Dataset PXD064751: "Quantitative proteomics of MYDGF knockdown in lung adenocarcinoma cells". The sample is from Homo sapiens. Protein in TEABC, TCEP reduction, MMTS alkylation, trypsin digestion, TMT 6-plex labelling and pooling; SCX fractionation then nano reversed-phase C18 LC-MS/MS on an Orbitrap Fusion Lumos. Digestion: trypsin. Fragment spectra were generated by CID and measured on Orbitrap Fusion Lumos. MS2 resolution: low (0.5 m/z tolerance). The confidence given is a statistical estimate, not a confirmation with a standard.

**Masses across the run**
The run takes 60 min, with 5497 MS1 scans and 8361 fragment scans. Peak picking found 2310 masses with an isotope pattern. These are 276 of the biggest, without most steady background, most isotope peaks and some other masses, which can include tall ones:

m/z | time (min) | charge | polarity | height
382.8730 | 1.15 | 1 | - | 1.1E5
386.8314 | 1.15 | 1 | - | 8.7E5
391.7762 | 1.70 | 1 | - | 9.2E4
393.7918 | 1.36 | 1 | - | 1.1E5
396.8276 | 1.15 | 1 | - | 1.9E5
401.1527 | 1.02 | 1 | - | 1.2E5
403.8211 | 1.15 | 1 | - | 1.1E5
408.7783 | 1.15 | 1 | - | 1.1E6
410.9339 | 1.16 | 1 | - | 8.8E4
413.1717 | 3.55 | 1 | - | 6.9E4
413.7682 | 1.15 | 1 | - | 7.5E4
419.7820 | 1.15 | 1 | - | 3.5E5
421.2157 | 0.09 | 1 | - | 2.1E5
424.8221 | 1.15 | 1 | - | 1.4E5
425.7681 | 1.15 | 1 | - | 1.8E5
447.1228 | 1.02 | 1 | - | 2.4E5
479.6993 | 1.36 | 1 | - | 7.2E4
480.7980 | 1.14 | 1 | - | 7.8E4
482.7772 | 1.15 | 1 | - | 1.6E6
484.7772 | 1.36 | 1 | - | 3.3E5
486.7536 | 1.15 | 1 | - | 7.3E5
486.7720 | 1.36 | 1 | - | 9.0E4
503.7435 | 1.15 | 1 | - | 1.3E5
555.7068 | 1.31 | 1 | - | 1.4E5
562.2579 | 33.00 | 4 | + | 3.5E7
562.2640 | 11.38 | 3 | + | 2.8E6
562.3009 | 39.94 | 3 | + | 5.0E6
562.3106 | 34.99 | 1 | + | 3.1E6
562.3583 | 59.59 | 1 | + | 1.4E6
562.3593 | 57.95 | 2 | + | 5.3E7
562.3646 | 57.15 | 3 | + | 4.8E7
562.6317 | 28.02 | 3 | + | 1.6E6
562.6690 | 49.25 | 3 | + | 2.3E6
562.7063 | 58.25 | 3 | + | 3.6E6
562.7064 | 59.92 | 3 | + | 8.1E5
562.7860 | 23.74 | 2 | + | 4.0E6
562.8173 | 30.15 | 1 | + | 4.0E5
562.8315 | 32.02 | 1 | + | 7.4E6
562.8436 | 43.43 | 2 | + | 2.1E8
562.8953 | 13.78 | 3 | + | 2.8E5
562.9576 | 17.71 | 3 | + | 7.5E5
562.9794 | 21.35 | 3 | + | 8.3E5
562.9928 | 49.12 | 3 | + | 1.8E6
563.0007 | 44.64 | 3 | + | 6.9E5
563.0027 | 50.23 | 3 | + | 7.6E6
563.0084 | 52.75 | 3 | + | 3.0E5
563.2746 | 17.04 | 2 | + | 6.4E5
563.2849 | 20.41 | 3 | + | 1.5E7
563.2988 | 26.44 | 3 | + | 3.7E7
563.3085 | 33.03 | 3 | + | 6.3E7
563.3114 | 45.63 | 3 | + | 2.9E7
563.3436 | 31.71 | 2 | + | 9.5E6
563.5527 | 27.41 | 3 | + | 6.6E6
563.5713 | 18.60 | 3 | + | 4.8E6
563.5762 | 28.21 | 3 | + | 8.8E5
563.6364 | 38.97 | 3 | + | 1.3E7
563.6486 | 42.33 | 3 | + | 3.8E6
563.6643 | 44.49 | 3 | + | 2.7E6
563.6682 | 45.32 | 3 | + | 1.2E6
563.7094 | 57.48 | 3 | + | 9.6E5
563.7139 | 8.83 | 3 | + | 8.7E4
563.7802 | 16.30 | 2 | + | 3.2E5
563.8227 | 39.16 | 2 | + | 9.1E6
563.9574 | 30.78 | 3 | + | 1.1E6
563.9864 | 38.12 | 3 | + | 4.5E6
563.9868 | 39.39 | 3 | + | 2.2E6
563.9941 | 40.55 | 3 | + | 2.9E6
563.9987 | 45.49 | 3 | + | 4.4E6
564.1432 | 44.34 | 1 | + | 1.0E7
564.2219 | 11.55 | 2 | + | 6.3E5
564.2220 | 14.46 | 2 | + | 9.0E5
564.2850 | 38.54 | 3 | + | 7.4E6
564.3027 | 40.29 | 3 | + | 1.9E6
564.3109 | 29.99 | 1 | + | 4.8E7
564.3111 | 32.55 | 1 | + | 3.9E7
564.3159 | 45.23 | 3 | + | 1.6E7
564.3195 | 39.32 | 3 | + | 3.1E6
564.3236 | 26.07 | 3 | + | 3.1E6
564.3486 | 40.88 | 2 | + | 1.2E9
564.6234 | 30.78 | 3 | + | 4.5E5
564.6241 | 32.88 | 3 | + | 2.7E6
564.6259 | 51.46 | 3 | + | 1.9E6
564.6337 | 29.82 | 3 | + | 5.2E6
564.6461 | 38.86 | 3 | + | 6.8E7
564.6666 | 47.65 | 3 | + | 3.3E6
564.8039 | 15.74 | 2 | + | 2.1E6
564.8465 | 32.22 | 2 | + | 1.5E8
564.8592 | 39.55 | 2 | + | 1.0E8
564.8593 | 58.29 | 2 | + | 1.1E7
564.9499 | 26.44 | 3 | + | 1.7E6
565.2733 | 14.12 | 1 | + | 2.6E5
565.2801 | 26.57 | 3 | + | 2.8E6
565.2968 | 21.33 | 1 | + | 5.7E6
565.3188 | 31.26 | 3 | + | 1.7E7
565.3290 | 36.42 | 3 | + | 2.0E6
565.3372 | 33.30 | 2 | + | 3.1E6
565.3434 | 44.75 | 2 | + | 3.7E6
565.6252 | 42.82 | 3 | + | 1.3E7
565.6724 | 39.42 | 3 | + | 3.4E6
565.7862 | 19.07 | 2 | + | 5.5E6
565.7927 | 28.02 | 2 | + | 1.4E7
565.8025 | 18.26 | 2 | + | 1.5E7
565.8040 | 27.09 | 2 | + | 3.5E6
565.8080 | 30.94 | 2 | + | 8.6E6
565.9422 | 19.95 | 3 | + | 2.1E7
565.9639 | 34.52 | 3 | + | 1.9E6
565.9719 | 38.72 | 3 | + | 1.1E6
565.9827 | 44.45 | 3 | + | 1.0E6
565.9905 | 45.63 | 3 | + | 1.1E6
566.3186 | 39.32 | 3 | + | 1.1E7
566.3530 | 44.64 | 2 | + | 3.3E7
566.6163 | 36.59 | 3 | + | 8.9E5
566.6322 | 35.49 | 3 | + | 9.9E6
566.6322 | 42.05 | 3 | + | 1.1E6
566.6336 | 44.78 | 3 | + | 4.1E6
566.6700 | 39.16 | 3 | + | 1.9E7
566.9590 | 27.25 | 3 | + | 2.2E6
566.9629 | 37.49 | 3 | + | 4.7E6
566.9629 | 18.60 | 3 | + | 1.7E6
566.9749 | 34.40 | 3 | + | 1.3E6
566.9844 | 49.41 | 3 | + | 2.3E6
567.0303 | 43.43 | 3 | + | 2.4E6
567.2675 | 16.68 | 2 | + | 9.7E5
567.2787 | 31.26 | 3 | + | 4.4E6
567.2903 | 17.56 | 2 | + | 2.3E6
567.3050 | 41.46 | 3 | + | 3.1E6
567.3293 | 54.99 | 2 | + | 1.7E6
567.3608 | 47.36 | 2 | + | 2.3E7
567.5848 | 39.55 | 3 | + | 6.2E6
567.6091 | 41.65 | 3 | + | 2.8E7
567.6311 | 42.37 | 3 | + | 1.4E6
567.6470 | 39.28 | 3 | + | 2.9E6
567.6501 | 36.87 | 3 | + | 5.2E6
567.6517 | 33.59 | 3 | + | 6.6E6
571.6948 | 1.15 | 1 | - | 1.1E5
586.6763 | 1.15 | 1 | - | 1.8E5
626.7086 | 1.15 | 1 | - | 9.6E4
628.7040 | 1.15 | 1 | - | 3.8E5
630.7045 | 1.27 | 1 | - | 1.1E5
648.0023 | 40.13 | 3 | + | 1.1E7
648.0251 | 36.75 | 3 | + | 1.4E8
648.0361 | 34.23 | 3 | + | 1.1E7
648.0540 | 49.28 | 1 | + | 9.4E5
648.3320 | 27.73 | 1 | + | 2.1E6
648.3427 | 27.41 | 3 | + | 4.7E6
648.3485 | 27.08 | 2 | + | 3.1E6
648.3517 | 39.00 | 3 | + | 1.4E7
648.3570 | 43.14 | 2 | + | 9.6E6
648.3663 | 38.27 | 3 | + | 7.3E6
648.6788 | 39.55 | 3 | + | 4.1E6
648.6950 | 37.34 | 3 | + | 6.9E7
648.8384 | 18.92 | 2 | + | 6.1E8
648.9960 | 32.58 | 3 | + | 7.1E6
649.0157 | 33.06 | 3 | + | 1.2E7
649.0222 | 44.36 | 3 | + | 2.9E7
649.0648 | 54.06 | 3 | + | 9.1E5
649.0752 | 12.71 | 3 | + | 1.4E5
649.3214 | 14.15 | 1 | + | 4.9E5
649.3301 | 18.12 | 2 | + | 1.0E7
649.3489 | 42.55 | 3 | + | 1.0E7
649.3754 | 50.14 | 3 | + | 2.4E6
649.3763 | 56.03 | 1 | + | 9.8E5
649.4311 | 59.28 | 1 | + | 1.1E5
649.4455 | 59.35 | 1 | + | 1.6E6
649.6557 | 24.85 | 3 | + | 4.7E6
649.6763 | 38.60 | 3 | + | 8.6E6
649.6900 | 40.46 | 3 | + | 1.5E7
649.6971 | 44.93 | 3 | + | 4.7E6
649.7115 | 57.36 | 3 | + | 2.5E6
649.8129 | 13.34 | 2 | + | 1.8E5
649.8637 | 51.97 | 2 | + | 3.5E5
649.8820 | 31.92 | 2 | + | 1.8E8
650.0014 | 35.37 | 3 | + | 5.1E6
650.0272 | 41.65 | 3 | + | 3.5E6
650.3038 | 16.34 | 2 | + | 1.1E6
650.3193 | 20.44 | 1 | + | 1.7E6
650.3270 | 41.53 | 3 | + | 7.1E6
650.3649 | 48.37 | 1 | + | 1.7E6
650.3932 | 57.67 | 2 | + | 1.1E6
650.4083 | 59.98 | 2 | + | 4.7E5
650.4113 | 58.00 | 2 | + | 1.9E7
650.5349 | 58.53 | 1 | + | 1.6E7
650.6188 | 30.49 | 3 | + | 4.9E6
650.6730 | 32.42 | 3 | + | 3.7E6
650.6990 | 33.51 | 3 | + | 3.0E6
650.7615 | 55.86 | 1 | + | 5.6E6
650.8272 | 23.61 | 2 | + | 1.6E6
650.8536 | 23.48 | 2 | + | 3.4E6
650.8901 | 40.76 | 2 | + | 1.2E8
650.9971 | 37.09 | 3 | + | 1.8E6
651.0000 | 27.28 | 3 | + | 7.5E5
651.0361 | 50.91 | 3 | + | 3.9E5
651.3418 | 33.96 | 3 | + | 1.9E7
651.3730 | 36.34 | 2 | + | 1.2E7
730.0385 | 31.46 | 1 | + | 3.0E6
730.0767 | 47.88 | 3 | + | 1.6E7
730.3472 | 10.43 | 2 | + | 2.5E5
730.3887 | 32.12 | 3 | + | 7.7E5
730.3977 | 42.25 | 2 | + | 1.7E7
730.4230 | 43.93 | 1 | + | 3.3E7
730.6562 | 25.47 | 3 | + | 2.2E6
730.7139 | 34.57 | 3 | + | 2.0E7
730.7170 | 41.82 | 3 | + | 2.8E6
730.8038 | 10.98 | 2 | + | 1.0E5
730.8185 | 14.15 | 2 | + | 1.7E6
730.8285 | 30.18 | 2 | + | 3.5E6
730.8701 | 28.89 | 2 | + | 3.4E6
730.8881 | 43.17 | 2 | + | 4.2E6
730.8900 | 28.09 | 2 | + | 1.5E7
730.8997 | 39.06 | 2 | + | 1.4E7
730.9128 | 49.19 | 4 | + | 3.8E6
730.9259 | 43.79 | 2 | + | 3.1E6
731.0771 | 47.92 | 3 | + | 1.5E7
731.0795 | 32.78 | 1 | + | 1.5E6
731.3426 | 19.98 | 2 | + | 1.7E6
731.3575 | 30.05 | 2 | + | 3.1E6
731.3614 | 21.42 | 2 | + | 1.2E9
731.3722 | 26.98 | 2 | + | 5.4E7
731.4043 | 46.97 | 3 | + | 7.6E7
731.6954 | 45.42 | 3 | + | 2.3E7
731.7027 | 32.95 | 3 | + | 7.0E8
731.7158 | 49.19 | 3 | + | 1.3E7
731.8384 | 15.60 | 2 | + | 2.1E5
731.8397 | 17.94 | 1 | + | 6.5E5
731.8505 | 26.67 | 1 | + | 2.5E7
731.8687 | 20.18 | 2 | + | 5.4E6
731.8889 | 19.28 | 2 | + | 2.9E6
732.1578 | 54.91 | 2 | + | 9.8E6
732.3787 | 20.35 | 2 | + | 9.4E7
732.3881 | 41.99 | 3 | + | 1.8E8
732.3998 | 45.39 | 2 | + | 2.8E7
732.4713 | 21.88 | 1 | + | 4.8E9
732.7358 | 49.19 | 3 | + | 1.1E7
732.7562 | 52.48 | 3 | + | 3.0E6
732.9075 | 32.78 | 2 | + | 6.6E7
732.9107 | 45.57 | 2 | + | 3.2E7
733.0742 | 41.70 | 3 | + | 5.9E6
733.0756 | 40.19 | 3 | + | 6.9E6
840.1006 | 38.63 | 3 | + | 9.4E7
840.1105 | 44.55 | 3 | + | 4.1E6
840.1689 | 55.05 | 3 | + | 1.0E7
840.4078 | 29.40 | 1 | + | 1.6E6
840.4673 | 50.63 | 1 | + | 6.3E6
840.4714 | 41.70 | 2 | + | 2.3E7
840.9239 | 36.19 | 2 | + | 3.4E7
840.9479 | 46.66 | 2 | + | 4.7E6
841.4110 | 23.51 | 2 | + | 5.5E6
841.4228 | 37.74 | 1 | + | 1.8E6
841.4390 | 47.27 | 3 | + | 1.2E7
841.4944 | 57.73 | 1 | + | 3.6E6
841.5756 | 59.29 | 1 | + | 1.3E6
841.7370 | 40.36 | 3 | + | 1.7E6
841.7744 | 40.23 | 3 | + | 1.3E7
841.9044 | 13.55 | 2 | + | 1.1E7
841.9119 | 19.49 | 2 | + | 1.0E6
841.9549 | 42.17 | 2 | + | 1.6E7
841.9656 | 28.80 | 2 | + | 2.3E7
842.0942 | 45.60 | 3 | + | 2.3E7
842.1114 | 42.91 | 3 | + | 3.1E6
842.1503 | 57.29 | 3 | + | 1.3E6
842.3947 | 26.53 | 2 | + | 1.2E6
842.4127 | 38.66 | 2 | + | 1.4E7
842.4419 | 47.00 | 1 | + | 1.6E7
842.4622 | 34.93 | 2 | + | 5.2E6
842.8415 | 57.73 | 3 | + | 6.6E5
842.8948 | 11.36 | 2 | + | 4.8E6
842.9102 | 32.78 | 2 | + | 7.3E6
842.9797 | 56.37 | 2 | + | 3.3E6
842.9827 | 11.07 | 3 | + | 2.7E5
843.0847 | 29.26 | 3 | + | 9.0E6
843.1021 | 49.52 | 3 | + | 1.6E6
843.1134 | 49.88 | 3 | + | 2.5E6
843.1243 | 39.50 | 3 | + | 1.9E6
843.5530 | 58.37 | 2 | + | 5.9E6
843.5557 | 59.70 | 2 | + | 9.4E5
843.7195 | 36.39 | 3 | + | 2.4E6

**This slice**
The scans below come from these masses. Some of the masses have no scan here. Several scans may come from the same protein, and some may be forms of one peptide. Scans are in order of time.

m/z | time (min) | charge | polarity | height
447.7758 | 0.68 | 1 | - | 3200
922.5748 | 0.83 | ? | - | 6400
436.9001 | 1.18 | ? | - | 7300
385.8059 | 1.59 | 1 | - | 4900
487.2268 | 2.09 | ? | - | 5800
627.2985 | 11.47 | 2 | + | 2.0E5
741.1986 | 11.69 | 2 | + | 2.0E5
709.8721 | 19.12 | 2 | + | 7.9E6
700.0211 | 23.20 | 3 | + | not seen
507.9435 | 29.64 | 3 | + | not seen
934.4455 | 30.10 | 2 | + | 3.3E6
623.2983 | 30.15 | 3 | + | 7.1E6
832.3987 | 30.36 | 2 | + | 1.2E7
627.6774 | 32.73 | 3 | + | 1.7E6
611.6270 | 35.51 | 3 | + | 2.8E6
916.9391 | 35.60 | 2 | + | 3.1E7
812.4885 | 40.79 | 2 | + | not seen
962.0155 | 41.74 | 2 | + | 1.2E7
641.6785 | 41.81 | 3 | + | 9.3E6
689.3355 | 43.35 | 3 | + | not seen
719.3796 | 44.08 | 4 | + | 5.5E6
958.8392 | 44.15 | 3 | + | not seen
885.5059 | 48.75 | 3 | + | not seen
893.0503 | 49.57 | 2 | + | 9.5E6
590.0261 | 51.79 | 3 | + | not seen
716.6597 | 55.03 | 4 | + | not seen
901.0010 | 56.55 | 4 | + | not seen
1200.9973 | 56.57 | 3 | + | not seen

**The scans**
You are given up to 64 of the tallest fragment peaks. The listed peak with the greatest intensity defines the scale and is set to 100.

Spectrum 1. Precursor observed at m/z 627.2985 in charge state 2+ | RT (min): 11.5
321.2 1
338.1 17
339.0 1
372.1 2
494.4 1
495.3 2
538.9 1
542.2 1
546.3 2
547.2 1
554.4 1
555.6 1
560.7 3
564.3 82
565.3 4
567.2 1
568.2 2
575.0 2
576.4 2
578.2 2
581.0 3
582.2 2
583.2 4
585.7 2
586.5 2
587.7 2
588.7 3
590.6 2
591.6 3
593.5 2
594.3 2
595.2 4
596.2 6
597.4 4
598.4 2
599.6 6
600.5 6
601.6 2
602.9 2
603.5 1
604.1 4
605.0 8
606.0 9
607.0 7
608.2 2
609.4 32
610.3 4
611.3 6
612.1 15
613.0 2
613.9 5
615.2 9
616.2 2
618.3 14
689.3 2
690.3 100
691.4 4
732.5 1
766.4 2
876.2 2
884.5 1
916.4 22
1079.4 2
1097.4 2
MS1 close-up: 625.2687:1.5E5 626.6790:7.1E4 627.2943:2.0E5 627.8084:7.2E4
Fragment ions: 338.1: y2; 546.3: y4-H2O; 564.3: y4; 565.3: y4 isotope; 618.3: precursor-H2O^2; 690.3: b4; 691.4: b4 isotope; 916.4: b6
Peptide candidates:
* (tmt)-EESDPEYR: high

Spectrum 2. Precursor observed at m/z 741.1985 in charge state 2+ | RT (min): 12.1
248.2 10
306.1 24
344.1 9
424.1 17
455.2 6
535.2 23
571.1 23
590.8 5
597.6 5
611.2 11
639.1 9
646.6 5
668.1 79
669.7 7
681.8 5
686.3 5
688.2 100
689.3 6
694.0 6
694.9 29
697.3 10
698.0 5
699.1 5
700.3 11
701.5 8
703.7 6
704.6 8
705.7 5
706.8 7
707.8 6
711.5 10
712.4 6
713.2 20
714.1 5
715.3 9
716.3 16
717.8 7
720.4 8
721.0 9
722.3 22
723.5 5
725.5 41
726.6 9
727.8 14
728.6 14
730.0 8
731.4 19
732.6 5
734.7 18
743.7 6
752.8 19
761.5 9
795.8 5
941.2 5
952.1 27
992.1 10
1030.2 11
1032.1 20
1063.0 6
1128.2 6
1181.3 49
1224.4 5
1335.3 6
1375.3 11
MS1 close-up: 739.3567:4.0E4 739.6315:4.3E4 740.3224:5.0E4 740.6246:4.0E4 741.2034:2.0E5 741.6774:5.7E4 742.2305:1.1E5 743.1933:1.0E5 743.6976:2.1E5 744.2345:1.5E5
Fragment ions: -
Peptide candidates: unknown

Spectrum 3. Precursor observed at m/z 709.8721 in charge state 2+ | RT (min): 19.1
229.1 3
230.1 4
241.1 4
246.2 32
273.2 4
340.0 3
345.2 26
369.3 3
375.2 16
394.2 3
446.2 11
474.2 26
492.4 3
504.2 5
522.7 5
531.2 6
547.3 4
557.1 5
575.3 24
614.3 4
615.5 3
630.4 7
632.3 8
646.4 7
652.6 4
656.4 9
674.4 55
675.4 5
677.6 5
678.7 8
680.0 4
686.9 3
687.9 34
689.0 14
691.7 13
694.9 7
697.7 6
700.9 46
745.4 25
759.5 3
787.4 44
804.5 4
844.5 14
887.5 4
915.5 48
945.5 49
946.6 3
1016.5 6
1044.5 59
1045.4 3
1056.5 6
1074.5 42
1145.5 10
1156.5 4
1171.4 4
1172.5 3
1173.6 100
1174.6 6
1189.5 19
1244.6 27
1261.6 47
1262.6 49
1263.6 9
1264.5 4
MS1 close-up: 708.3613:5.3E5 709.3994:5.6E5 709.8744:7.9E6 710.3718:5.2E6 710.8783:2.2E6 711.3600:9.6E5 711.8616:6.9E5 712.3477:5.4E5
Fragment ions: 229.1: y2-NH3; 246.2: y2; 345.2: b1; 375.2: y3; 446.2: a2; 474.2: b2; 504.2: y4; 547.3: a3; 575.3: b3; 614.3: y5-H2O; 632.3: y5; 646.4: a4; 656.4: b4-H2O; 674.4: b4; 675.4: b4 isotope; 700.9: precursor-H2O^2; 745.4: y6; 759.5: a5; 787.4: b5; 844.5: y7; 887.5: a6; 915.5: b6; 945.5: y8; 946.6: y8 isotope; 1016.5: a7; 1044.5: b7; 1045.4: b7 isotope; 1056.5: y9-H2O; 1074.5: y9; 1145.5: a8; 1156.5: b8-NH3; 1173.6: b8; 1174.6: b8 isotope; 1244.6: b9
Peptide candidates:
* (tmt)-DETVLQEEAR: very high

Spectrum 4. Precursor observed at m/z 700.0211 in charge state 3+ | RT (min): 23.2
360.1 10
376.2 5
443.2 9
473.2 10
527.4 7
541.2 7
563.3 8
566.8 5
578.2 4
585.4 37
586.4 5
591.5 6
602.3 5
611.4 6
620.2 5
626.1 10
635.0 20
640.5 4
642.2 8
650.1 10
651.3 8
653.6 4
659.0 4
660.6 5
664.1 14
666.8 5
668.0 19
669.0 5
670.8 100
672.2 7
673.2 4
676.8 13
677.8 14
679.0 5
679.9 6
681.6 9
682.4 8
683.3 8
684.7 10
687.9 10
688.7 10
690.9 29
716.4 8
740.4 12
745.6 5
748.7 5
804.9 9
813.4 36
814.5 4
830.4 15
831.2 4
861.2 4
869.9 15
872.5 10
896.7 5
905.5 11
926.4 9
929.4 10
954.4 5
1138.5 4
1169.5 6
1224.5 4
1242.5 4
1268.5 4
Fragment ions: 360.1: y3; 443.2: b2; 473.2: y4; 585.4: b9^2; 602.3: y5; 611.4: b4; 626.1: b10-H2O^2; 635.0: b10^2; 670.8: y12-H2O^2; 679.9: y12^2; 716.4: y6; 740.4: b5; 813.4: b13^2; 830.4: y7; 831.2: y7 isotope; 869.9: b14^2; 905.5: b15^2; 926.4: b7; 929.4: y8; 1169.5: b9; 1268.5: b10
Peptide candidates:
* (tmt)-NVPAEGENEVNNELANR: very high

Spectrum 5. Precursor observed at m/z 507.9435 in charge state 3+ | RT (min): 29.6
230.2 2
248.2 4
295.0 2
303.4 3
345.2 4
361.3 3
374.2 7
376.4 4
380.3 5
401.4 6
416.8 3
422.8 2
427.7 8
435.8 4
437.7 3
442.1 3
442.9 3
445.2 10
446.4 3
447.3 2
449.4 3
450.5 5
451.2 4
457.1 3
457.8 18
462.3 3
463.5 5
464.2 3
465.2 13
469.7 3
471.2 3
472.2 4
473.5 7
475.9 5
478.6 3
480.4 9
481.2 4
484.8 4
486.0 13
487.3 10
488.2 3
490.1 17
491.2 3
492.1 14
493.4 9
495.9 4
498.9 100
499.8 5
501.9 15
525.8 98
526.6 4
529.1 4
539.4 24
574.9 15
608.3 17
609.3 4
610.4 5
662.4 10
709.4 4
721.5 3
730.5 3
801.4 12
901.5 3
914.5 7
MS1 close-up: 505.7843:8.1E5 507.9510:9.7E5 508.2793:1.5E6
Fragment ions: 361.3: y6^2; 374.2: y3; 445.2: y4; 457.8: b6^2; 472.2: b2; 501.9: precursor-H2O^3; 525.8: y9^2; 539.4: b7^2; 574.9: b8^2; 608.3: y5; 609.3: y5 isotope; 721.5: y6; 730.5: b4; 801.4: b5; 914.5: b6
Peptide candidates:
* (tmt)-LEEEALYAAQR: very high

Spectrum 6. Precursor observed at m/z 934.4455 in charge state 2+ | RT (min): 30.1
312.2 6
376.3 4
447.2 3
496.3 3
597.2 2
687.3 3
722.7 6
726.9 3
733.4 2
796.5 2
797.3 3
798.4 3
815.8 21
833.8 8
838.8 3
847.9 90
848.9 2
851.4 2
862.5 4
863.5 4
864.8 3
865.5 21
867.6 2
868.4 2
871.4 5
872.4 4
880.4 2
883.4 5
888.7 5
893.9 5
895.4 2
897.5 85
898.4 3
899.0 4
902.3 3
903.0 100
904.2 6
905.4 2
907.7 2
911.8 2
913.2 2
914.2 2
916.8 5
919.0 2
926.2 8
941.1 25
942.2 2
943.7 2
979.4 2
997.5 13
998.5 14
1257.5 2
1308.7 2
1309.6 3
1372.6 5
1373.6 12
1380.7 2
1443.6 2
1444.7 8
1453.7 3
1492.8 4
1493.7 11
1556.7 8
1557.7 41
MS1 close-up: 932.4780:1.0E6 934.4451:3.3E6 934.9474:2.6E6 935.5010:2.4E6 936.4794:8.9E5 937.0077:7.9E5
Fragment ions: 312.2: y3; 496.3: y5; 797.3: b5; 847.9: b13^2; 871.4: y8; 926.2: precursor-NH3^2; 997.5: b7; 1257.5: b9; 1372.6: b10; 1443.6: b11; 1556.7: b12
Peptide candidates:
* (tmt)-M(ox)GYAEEAPYDAIHVG: very high

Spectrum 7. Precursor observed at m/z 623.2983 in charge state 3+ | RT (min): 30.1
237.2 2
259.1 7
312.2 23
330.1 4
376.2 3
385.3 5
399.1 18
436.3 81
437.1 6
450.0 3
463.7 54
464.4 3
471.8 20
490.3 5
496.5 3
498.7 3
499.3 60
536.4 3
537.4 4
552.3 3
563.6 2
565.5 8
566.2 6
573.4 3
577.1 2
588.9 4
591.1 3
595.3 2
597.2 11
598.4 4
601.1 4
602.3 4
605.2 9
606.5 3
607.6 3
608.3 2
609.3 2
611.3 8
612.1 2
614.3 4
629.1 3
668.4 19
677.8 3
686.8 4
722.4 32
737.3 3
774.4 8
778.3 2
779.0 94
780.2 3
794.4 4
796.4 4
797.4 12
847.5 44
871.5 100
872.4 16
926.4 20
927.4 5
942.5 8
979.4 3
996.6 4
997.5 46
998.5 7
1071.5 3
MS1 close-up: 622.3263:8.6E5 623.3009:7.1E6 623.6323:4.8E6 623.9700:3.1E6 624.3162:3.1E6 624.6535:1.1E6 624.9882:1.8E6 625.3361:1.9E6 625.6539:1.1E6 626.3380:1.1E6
Same neutral mass as scan 6, in a different charge state and at about the same time. Shared peaks include that scan's b5, b7, b13^2, y3 and y8.
Fragment ions: 312.2: y3; 436.3: y8^2; 463.7: b6^2; 471.8: y9^2; 499.3: b7^2; 536.4: y10^2; 597.2: b3; 598.4: b3 isotope; 611.3: y6; 668.4: b4; 686.8: b10^2; 722.4: b11^2; 774.4: y7; 779.0: b12^2; 797.4: b5; 847.5: b13^2; 871.5: y8; 872.4: y8 isotope; 926.4: b6; 927.4: b6 isotope; 942.5: y9; 997.5: b7; 998.5: b7 isotope; 1071.5: y10
Peptide candidates:
* (tmt)-M(ox)GYAEEAPYDAIHVG: very high

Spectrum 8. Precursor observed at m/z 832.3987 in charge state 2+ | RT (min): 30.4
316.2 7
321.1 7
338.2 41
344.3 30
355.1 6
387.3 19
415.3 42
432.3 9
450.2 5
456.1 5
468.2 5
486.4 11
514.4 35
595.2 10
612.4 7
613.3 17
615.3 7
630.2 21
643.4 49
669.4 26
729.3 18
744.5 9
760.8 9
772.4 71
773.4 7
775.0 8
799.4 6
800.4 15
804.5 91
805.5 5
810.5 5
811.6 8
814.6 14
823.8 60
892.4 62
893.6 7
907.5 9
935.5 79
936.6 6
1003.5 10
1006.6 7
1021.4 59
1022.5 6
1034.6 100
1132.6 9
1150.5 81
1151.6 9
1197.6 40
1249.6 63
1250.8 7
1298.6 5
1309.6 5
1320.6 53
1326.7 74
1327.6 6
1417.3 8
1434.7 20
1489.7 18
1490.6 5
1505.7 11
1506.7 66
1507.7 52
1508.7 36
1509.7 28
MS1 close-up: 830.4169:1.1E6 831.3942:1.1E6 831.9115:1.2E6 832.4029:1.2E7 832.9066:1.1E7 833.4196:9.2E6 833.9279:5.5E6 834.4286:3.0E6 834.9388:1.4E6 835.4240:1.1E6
Fragment ions: 316.2: a1; 321.1: y2-NH3; 338.2: y2; 344.3: b1; 387.3: a2; 415.3: b2; 450.2: y3-NH3; 486.4: a3; 514.4: b3; 612.4: y4-H2O; 613.3: y4-NH3; 615.3: a4; 630.2: y4; 643.4: b4; 729.3: y5; 744.5: a5; 772.4: b5; 773.4: b5 isotope; 823.8: precursor-H2O^2; 892.4: y6; 893.6: y6 isotope; 907.5: a6; 935.5: b6; 936.6: b6 isotope; 1003.5: y7-H2O; 1006.6: a7; 1021.4: y7; 1022.5: y7 isotope; 1034.6: b7; 1132.6: y8-H2O; 1150.5: y8; 1151.6: y8 isotope; 1197.6: b8; 1249.6: y9; 1298.6: a9; 1309.6: b9-NH3; 1320.6: y10; 1326.7: b9; 1327.6: b9 isotope; 1489.7: b10; 1490.6: b10 isotope
Peptide candidates:
* (tmt)-NAVEEYVYEM(diox)R: high

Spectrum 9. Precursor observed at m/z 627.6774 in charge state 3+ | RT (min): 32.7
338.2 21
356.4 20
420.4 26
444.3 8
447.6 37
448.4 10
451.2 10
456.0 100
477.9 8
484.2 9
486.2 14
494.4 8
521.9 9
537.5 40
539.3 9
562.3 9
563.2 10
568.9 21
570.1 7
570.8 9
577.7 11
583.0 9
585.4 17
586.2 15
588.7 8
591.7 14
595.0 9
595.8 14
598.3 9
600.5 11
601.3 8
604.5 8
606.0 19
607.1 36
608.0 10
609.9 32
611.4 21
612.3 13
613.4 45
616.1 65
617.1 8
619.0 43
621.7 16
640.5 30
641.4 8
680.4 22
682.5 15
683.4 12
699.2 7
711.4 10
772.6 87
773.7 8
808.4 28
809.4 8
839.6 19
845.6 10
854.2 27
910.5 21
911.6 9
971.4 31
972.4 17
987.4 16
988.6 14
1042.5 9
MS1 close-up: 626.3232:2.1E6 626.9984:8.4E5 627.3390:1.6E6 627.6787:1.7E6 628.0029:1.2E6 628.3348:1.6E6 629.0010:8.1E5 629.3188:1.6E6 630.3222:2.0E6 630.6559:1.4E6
Fragment ions: 338.2: y2; 444.3: b2; 451.2: y3; 456.0: b7^2; 486.2: y7^2; 521.9: y8^2; 537.5: b8^2; 640.5: b4; 641.4: b4 isotope; 680.4: y5; 711.4: b5; 772.6: b12^2; 808.4: y6; 809.4: y6 isotope; 839.6: b6; 854.2: b13^2; 910.5: b7; 911.6: b7 isotope; 971.4: y7; 972.4: y7 isotope; 1042.5: y8
Peptide candidates:
* (tmt)-TLPVAQAYQDNLYR: very high

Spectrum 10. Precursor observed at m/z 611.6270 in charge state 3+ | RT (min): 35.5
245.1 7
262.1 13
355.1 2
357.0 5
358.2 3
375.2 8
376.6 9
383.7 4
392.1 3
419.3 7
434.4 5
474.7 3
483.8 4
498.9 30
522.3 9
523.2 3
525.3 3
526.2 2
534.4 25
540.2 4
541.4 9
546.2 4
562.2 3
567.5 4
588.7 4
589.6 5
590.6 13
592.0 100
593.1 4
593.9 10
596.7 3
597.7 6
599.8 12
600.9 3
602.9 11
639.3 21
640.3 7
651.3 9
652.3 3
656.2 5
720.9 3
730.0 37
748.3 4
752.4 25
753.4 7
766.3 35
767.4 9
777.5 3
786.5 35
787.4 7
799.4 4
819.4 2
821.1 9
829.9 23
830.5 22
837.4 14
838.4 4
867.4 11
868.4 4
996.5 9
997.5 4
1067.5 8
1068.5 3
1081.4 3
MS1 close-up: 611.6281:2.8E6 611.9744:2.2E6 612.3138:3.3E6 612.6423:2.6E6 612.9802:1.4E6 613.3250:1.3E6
Fragment ions: 245.1: y2-NH3; 262.1: y2; 375.2: y3; 383.7: y6^2; 419.3: y7^2; 483.8: y8^2; 498.9: b6^2; 522.3: y4; 523.2: y4 isotope; 534.4: b7^2; 540.2: b2; 541.4: y9^2; 592.0: b8^2; 597.7: y10^2; 639.3: b3; 640.3: b3 isotope; 651.3: y5; 652.3: y5 isotope; 656.2: b9^2; 730.0: b10^2; 748.3: y6-H2O; 752.4: b4; 753.4: b4 isotope; 766.3: y6; 767.4: y6 isotope; 786.5: b11^2; 821.1: b12-H2O^2; 829.9: b12^2; 837.4: y7; 838.4: y7 isotope; 867.4: b5; 868.4: b5 isotope; 996.5: b6; 997.5: b6 isotope; 1067.5: b7; 1068.5: b7 isotope; 1081.4: y9
Peptide candidates:
* (tmt)-M(diox)FVLDEADEM(ox)LSR: high

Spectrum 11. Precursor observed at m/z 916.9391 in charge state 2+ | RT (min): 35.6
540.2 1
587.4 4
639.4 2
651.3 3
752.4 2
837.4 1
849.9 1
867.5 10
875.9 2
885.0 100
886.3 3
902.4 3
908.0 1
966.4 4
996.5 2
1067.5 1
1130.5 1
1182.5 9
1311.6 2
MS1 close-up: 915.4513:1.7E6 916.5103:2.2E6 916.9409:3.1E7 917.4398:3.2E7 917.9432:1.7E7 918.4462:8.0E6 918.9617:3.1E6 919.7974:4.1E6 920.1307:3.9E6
The same neutral mass as scan 10, at another charge and at about the same time. Shared peaks include that scan's b4, b5, b6, b7 and y5.
Fragment ions: 651.3: y5; 752.4: b4; 867.5: b5; 966.4: y8; 996.5: b6; 1067.5: b7; 1182.5: b8; 1311.6: b9
Peptide candidates:
* (tmt)-M(diox)FVLDEADEM(ox)LSR: high

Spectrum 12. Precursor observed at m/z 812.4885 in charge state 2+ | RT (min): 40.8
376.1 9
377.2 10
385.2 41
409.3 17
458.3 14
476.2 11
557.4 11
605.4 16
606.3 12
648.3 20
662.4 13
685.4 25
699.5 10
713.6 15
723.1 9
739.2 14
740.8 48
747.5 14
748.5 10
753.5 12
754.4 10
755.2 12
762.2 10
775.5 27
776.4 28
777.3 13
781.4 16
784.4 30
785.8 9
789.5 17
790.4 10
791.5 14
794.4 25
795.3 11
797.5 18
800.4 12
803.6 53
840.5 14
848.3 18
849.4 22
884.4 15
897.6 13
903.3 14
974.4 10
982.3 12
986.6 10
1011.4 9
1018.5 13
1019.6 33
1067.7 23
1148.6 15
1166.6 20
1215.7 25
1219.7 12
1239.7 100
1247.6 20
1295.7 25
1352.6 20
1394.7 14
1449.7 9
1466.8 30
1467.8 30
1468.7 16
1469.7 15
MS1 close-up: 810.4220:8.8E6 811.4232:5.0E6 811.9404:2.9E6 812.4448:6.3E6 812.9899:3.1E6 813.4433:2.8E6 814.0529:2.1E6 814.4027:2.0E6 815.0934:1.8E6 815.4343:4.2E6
Fragment ions: 385.2: y3; 458.3: b2; 557.4: b3; 648.3: y11^2; 685.4: b4; 784.4: b5; 803.6: precursor-H2O^2; 840.5: y7; 897.6: b6; 1011.4: b7; 1067.7: y9; 1166.6: y10; 1239.7: b9; 1295.7: y11; 1352.6: b10; 1449.7: b11
Peptide candidates:
* (tmt)-VEVQVLNIDIPR: very high

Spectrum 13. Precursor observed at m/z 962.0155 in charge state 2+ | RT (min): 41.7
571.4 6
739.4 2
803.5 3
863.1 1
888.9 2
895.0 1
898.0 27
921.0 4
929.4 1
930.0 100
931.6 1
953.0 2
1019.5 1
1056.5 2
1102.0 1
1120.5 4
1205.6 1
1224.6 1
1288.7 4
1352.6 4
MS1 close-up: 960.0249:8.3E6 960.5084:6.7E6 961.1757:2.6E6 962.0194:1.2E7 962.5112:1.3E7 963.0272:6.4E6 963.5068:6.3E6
Fragment ions: 571.4: b3; 803.5: y7; 953.0: precursor-H2O^2; 1120.5: b8
Peptide candidates:
* (tmt)-LLDM(ox)GETDLM(ox)LAALR: high

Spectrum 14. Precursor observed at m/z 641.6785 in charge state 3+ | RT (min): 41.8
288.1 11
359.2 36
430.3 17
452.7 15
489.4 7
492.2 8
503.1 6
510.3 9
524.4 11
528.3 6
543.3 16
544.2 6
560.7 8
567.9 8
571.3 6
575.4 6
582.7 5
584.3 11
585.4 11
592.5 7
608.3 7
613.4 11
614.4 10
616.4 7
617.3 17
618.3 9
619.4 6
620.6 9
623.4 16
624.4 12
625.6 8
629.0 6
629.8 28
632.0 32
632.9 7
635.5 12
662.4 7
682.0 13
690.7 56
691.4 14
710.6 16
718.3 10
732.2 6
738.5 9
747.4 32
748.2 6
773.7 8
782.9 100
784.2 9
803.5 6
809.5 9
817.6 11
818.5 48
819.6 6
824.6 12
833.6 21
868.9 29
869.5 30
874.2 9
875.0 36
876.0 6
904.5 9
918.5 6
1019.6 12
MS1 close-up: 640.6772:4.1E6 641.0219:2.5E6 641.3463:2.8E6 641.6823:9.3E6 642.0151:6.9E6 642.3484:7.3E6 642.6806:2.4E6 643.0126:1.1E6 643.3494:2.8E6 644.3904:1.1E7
Fragment ions: 288.1: y2; 359.2: y3; 430.3: y4; 510.3: y9^2; 543.3: y5; 544.2: y5 isotope; 560.7: b8^2; 571.3: b3; 608.3: b9-H2O^2; 617.3: b9^2; 682.0: b10-H2O^2; 690.7: b10^2; 718.3: b4; 738.5: b11-H2O^2; 747.4: b11^2; 782.9: b12^2; 803.5: y7; 809.5: b13-H2O^2; 818.5: b13^2; 875.0: b14^2; 904.5: b6; 918.5: y8; 1019.6: y9
Peptide candidates:
* (tmt)-LLDM(ox)GETDLM(ox)LAALR: very high

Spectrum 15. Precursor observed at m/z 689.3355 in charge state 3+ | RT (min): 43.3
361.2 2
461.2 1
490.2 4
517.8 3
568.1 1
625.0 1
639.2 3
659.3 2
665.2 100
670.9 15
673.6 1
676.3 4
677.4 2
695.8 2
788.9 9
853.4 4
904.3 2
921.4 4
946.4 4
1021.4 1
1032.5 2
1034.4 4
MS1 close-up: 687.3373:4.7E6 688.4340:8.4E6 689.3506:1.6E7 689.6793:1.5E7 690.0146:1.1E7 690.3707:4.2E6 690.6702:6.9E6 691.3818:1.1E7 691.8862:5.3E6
Fragment ions: 361.2: y2; 490.2: y3; 517.8: b7^2; 639.2: b9^2; 659.3: y4-NH3; 676.3: y4; 677.4: y4 isotope; 695.8: b10^2; 788.9: b11^2; 853.4: b12^2; 921.4: b6; 946.4: b13^2; 1032.5: y7; 1034.4: b7
Peptide candidates:
* (tmt)-M(ox)TDQEAIQDLWQ(deam)WR: very high

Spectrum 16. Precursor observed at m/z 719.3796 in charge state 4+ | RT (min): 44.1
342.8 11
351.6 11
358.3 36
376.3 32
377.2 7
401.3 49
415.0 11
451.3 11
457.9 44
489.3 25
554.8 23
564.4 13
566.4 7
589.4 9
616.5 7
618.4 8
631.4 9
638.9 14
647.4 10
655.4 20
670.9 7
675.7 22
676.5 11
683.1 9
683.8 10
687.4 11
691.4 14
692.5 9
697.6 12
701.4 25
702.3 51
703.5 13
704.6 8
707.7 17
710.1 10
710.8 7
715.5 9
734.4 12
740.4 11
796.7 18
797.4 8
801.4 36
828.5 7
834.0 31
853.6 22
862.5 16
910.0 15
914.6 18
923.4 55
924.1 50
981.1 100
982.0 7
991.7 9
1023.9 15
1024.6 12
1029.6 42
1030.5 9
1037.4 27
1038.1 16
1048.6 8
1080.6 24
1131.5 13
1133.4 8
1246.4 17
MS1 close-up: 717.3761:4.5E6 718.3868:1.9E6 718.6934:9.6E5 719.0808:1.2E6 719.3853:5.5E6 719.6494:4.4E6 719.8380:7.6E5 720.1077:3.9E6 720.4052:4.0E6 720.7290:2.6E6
Fragment ions: 358.3: y4^2 or y1-H2O; 376.3: y1; 377.2: y1 isotope; 401.3: b7^2; 415.0: y5^2; 457.9: b8^2; 489.3: y2; 618.4: y3; 631.4: b5; 683.8: b12-H2O^2; 702.3: b6; 715.5: y4; 801.4: b7; 828.5: y5; 914.6: b8; 923.4: y13^2; 981.1: y14^2; 1023.9: b17^2; 1029.6: b9; 1030.5: b9 isotope; 1037.4: y15^2; 1080.6: b18^2
Peptide candidates:
* (tmt)-TAAASAVLDPEEEWEAM(ox)LPELK(tmt): high

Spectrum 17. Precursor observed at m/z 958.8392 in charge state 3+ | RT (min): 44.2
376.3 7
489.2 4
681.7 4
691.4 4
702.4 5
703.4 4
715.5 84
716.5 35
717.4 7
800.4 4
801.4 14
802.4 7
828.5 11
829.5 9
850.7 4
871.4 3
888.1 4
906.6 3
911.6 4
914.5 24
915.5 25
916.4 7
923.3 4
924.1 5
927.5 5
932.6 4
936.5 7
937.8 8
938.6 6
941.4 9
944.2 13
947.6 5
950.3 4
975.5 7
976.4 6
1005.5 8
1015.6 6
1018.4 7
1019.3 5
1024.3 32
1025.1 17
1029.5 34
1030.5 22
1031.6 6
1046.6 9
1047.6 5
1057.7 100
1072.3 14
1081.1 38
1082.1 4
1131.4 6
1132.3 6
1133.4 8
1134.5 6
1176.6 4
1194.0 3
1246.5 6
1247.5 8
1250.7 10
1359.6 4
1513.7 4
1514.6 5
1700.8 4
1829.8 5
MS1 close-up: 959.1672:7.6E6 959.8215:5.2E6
Same neutral mass as scan 16, in a different charge state and at about the same time. The peaks in common include that scan's b7, b8, b9, b17^2, y1, y2, y4 and y5.
Fragment ions: 376.3: y1; 489.2: y2; 702.4: b6; 715.5: y4; 716.5: y4 isotope; 801.4: b7; 802.4: b7 isotope; 828.5: y5; 914.5: b8; 941.4: b16-H2O^2; 975.5: y6; 1024.3: b17^2; 1029.5: b9; 1030.5: b9 isotope; 1046.6: y7; 1047.6: y7 isotope; 1513.7: b13
Peptide candidates:
* (tmt)-TAAASAVLDPEEEWEAM(ox)LPELK(tmt): very high

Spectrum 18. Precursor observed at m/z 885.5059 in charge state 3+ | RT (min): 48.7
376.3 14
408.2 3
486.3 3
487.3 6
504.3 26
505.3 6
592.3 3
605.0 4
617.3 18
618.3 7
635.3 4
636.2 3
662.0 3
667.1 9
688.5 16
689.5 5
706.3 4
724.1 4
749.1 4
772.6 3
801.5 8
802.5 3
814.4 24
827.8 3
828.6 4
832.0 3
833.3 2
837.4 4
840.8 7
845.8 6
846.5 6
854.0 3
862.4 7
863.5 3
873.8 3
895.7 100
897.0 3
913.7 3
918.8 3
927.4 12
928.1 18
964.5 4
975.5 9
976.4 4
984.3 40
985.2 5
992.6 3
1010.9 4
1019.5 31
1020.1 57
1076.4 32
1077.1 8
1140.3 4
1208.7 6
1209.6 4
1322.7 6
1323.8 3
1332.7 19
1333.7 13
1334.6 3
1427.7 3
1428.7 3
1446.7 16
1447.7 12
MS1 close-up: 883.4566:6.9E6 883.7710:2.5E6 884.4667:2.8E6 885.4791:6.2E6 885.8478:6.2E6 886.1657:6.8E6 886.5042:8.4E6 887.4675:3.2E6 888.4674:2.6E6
Fragment ions: 376.3: y1; 486.3: y2-H2O; 504.3: y2; 617.3: y3; 618.3: y3 isotope; 662.0: y9^2; 667.1: b9^2; 688.5: y4; 689.5: y4 isotope; 724.1: b10^2; 772.6: b11^2; 801.5: y5; 802.5: y5 isotope; 862.4: b7; 863.5: b7 isotope; 927.4: b13^2; 964.5: y6; 975.5: b8; 976.4: b8 isotope; 984.3: b14^2; 1019.5: b15^2; 1076.4: b16^2; 1140.3: b17^2; 1208.7: y8; 1209.6: y8 isotope; 1322.7: y9; 1323.8: y9 isotope; 1332.7: b9; 1333.7: b9 isotope; 1446.7: b10; 1447.7: b10 isotope
Peptide candidates:
* (ac)-ALYDEDLLK(tmt)NPFYLALQK(tmt): very high

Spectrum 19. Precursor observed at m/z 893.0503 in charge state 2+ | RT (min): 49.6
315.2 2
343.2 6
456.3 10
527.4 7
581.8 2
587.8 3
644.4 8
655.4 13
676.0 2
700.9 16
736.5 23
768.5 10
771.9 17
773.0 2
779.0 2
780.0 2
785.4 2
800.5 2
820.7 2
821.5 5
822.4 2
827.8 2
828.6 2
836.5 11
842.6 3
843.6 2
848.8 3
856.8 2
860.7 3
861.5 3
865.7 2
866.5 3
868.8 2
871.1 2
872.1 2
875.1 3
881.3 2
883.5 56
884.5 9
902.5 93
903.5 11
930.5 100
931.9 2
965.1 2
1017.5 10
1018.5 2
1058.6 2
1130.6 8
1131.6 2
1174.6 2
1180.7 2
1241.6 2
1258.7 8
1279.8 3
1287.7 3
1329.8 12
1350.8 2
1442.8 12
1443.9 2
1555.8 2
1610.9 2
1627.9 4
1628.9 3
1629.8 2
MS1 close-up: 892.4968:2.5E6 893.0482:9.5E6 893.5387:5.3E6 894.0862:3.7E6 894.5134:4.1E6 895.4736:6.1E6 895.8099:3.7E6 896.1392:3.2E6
Fragment ions: 315.2: a1; 343.2: b1; 456.3: b2; 527.4: b3; 655.4: b4; 768.5: b5; 866.5: b6-NH3; 883.5: b6; 884.5: b6 isotope; 902.5: y8; 903.5: y8 isotope; 1017.5: y9; 1018.5: y9 isotope; 1130.6: y10; 1131.6: y10 isotope; 1180.7: b9; 1258.7: y11; 1279.8: b10; 1329.8: y12; 1350.8: b11; 1442.8: y13; 1443.9: y13 isotope; 1610.9: b13
Peptide candidates:
* (tmt)-LLAQLDPSLVAFLR: very high

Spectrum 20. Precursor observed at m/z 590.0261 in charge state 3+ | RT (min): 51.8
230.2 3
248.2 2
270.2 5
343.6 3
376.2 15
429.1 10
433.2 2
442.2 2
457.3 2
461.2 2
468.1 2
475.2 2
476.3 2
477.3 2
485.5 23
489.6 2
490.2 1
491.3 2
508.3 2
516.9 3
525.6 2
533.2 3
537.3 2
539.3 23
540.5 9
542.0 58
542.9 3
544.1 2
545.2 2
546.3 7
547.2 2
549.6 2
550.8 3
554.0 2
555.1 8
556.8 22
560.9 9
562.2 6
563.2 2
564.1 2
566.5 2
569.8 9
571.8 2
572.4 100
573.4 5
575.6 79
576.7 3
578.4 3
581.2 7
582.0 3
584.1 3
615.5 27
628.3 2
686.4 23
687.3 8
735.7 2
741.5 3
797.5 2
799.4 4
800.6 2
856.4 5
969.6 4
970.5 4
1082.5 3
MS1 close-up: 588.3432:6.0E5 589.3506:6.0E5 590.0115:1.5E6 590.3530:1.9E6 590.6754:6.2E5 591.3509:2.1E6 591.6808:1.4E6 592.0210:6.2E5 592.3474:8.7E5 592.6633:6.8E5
Fragment ions: 270.2: y5^2; 485.5: b7^2; 539.3: y5; 540.5: y5 isotope; 542.0: b8^2; 615.5: b9^2; 628.3: b4; 686.4: y6; 687.3: y6 isotope; 797.5: b13^2; 799.4: y7; 800.6: y7 isotope; 856.4: b6; 969.6: b7; 1082.5: b8
Peptide candidates:
* (tmt)-LGEVVELLFPPVAR: high

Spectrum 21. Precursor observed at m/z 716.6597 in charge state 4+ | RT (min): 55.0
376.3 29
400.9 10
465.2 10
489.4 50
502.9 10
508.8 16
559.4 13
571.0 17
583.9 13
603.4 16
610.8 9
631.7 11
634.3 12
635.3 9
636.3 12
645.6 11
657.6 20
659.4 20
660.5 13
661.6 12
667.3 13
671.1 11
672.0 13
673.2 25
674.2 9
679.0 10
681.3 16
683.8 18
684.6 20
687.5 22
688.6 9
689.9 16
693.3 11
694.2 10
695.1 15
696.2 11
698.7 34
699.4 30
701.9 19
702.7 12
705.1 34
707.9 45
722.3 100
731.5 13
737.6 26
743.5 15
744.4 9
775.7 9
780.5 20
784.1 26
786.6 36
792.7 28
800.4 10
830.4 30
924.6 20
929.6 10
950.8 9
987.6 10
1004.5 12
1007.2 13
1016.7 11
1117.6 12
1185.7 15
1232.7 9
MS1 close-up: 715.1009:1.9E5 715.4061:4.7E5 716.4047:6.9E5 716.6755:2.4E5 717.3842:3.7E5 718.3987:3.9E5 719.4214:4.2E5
Fragment ions: 376.3: y1; 489.4: y2; 636.3: y3; 657.6: b11^2; 687.5: b5; 688.6: b5 isotope; 743.5: b13^2; 924.6: y15^2; 929.6: b7; 950.8: b17^2; 1007.2: b18^2; 1016.7: b8
Peptide candidates:
* (tmt)-TATALLESPLSATVEDALQSFLK(tmt): high

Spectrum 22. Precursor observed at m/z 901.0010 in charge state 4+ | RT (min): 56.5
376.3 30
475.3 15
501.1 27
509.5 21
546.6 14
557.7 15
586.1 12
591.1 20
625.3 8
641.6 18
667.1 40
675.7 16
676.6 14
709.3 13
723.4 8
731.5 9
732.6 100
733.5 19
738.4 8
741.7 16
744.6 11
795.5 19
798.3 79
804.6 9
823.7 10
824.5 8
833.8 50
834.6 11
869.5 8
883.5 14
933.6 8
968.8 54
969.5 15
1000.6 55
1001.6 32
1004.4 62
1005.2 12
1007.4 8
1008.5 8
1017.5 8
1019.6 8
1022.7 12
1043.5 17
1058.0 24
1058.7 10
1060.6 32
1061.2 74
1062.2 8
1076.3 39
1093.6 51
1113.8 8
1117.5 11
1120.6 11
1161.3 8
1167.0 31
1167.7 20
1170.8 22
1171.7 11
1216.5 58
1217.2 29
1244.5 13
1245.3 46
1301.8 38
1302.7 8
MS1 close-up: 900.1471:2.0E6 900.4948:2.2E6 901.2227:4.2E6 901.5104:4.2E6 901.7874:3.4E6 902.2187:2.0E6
Fragment ions: 376.3: y1; 475.3: y2; 501.1: y7^2; 546.6: y3; 557.7: y8^2; 586.1: y9^2; 675.7: y4; 731.5: b5; 744.6: y12^2; 804.6: y5; 968.8: y16^2; 1000.6: y7; 1001.6: y7 isotope; 1004.4: y17^2; 1017.5: b8; 1058.0: b18^2; 1060.6: y18^2; 1113.8: y8; 1117.5: y19^2; 1167.0: b20^2; 1170.8: y9; 1171.7: y9 isotope; 1216.5: b21^2
Peptide candidates:
* (tmt)-AFALVSQAYTSIIADDFAAFVGLPVEEAVK(tmt): very high

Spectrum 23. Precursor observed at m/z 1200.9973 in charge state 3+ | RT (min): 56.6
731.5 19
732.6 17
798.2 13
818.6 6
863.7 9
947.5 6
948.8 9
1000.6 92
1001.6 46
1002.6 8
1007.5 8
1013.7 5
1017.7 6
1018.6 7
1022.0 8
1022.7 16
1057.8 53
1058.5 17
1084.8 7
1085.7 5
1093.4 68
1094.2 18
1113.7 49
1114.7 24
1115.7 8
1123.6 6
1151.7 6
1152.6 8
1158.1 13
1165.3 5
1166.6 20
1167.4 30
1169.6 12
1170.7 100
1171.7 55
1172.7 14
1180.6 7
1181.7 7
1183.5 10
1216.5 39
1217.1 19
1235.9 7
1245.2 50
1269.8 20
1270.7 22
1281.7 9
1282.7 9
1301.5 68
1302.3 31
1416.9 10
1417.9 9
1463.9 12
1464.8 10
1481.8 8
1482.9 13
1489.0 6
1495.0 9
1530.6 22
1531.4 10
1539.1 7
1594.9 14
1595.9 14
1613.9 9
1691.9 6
Same neutral mass as scan 22, in a different charge state and at about the same time. The peaks in common include scan 22's b5, b8, b18^2, b20^2, b21^2, y7, y8 and y9.
Fragment ions: 731.5: b5; 798.2: b13^2; 818.6: b6; 948.8: b16^2; 1000.6: y7; 1001.6: y7 isotope; 1017.7: b8; 1022.0: b17^2; 1057.8: b18^2; 1093.4: b19^2; 1113.7: y8; 1114.7: y8 isotope; 1151.7: y20-H2O^2; 1166.6: b20^2; 1170.7: y9; 1171.7: y9 isotope; 1180.6: b9; 1216.5: b21^2; 1269.8: y10; 1281.7: b10; 1282.7: b10 isotope; 1301.5: b23^2; 1416.9: y11; 1417.9: y11 isotope; 1463.9: b26^2 or b12-H2O; 1481.8: b12; 1594.9: b13; 1595.9: b13 isotope
Peptide candidates:
* (tmt)-AFALVSQAYTSIIADDFAAFVGLPVEEAVK(tmt): high

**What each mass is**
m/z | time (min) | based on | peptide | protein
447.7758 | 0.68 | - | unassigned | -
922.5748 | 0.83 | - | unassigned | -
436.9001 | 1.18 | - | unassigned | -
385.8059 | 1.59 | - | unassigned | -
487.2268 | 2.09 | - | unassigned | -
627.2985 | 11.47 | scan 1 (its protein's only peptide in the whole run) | (tmt)-EESDPEYR | WDR7 (rests on one peptide)
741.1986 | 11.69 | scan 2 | unassigned | -
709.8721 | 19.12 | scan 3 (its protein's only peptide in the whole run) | (tmt)-DETVLQEEAR | N4BP1 (rests on one peptide)
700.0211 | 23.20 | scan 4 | (tmt)-NVPAEGENEVNNELANR | CYRIB
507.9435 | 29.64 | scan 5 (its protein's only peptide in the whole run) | (tmt)-LEEEALYAAQR | AP1AR (rests on one peptide)
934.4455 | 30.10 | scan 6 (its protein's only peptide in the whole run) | (tmt)-M(ox)GYAEEAPYDAIHVG | PCMT1 (rests on one peptide)
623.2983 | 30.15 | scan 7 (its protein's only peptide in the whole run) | (tmt)-M(ox)GYAEEAPYDAIHVG | PCMT1 (rests on one peptide)
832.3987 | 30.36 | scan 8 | (tmt)-NAVEEYVYEM(diox)R | HSPA4
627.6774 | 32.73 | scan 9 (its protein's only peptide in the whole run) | (tmt)-TLPVAQAYQDNLYR | TANC2 (rests on one peptide)
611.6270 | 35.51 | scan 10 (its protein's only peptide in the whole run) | (tmt)-M(diox)FVLDEADEM(ox)LSR | EIF4A1 (or a close relative) (rests on one peptide)
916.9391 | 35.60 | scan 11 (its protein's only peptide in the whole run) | (tmt)-M(diox)FVLDEADEM(ox)LSR | EIF4A1 (or a close relative) (rests on one peptide)
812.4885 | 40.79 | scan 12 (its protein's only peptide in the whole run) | (tmt)-VEVQVLNIDIPR | SRBD1 (rests on one peptide)
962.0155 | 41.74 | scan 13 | (tmt)-LLDM(ox)GETDLM(ox)LAALR | UNC45A
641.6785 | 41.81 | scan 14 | (tmt)-LLDM(ox)GETDLM(ox)LAALR | UNC45A
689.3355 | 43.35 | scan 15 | (tmt)-M(ox)TDQEAIQDLWQ(deam)WR | NPM1
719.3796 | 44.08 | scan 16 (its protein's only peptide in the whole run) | (tmt)-TAAASAVLDPEEEWEAM(ox)LPELK(tmt) | NCAPD2 (rests on one peptide)
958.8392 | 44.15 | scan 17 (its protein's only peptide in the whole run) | (tmt)-TAAASAVLDPEEEWEAM(ox)LPELK(tmt) | NCAPD2 (rests on one peptide)
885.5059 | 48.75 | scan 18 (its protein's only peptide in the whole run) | (ac)-ALYDEDLLK(tmt)NPFYLALQK(tmt) | ANKRD27 (rests on one peptide)
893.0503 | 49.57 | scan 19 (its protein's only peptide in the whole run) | (tmt)-LLAQLDPSLVAFLR | RPAP1 (rests on one peptide)
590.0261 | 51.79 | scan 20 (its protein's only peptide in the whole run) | (tmt)-LGEVVELLFPPVAR | LPIN3 (rests on one peptide)
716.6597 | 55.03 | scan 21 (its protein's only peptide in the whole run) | (tmt)-TATALLESPLSATVEDALQSFLK(tmt) | RMDN3 (rests on one peptide)
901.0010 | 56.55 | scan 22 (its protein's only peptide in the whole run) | (tmt)-AFALVSQAYTSIIADDFAAFVGLPVEEAVK(tmt) | COPS8 (rests on one peptide)
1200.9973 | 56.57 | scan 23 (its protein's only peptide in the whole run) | (tmt)-AFALVSQAYTSIIADDFAAFVGLPVEEAVK(tmt) | COPS8 (rests on one peptide)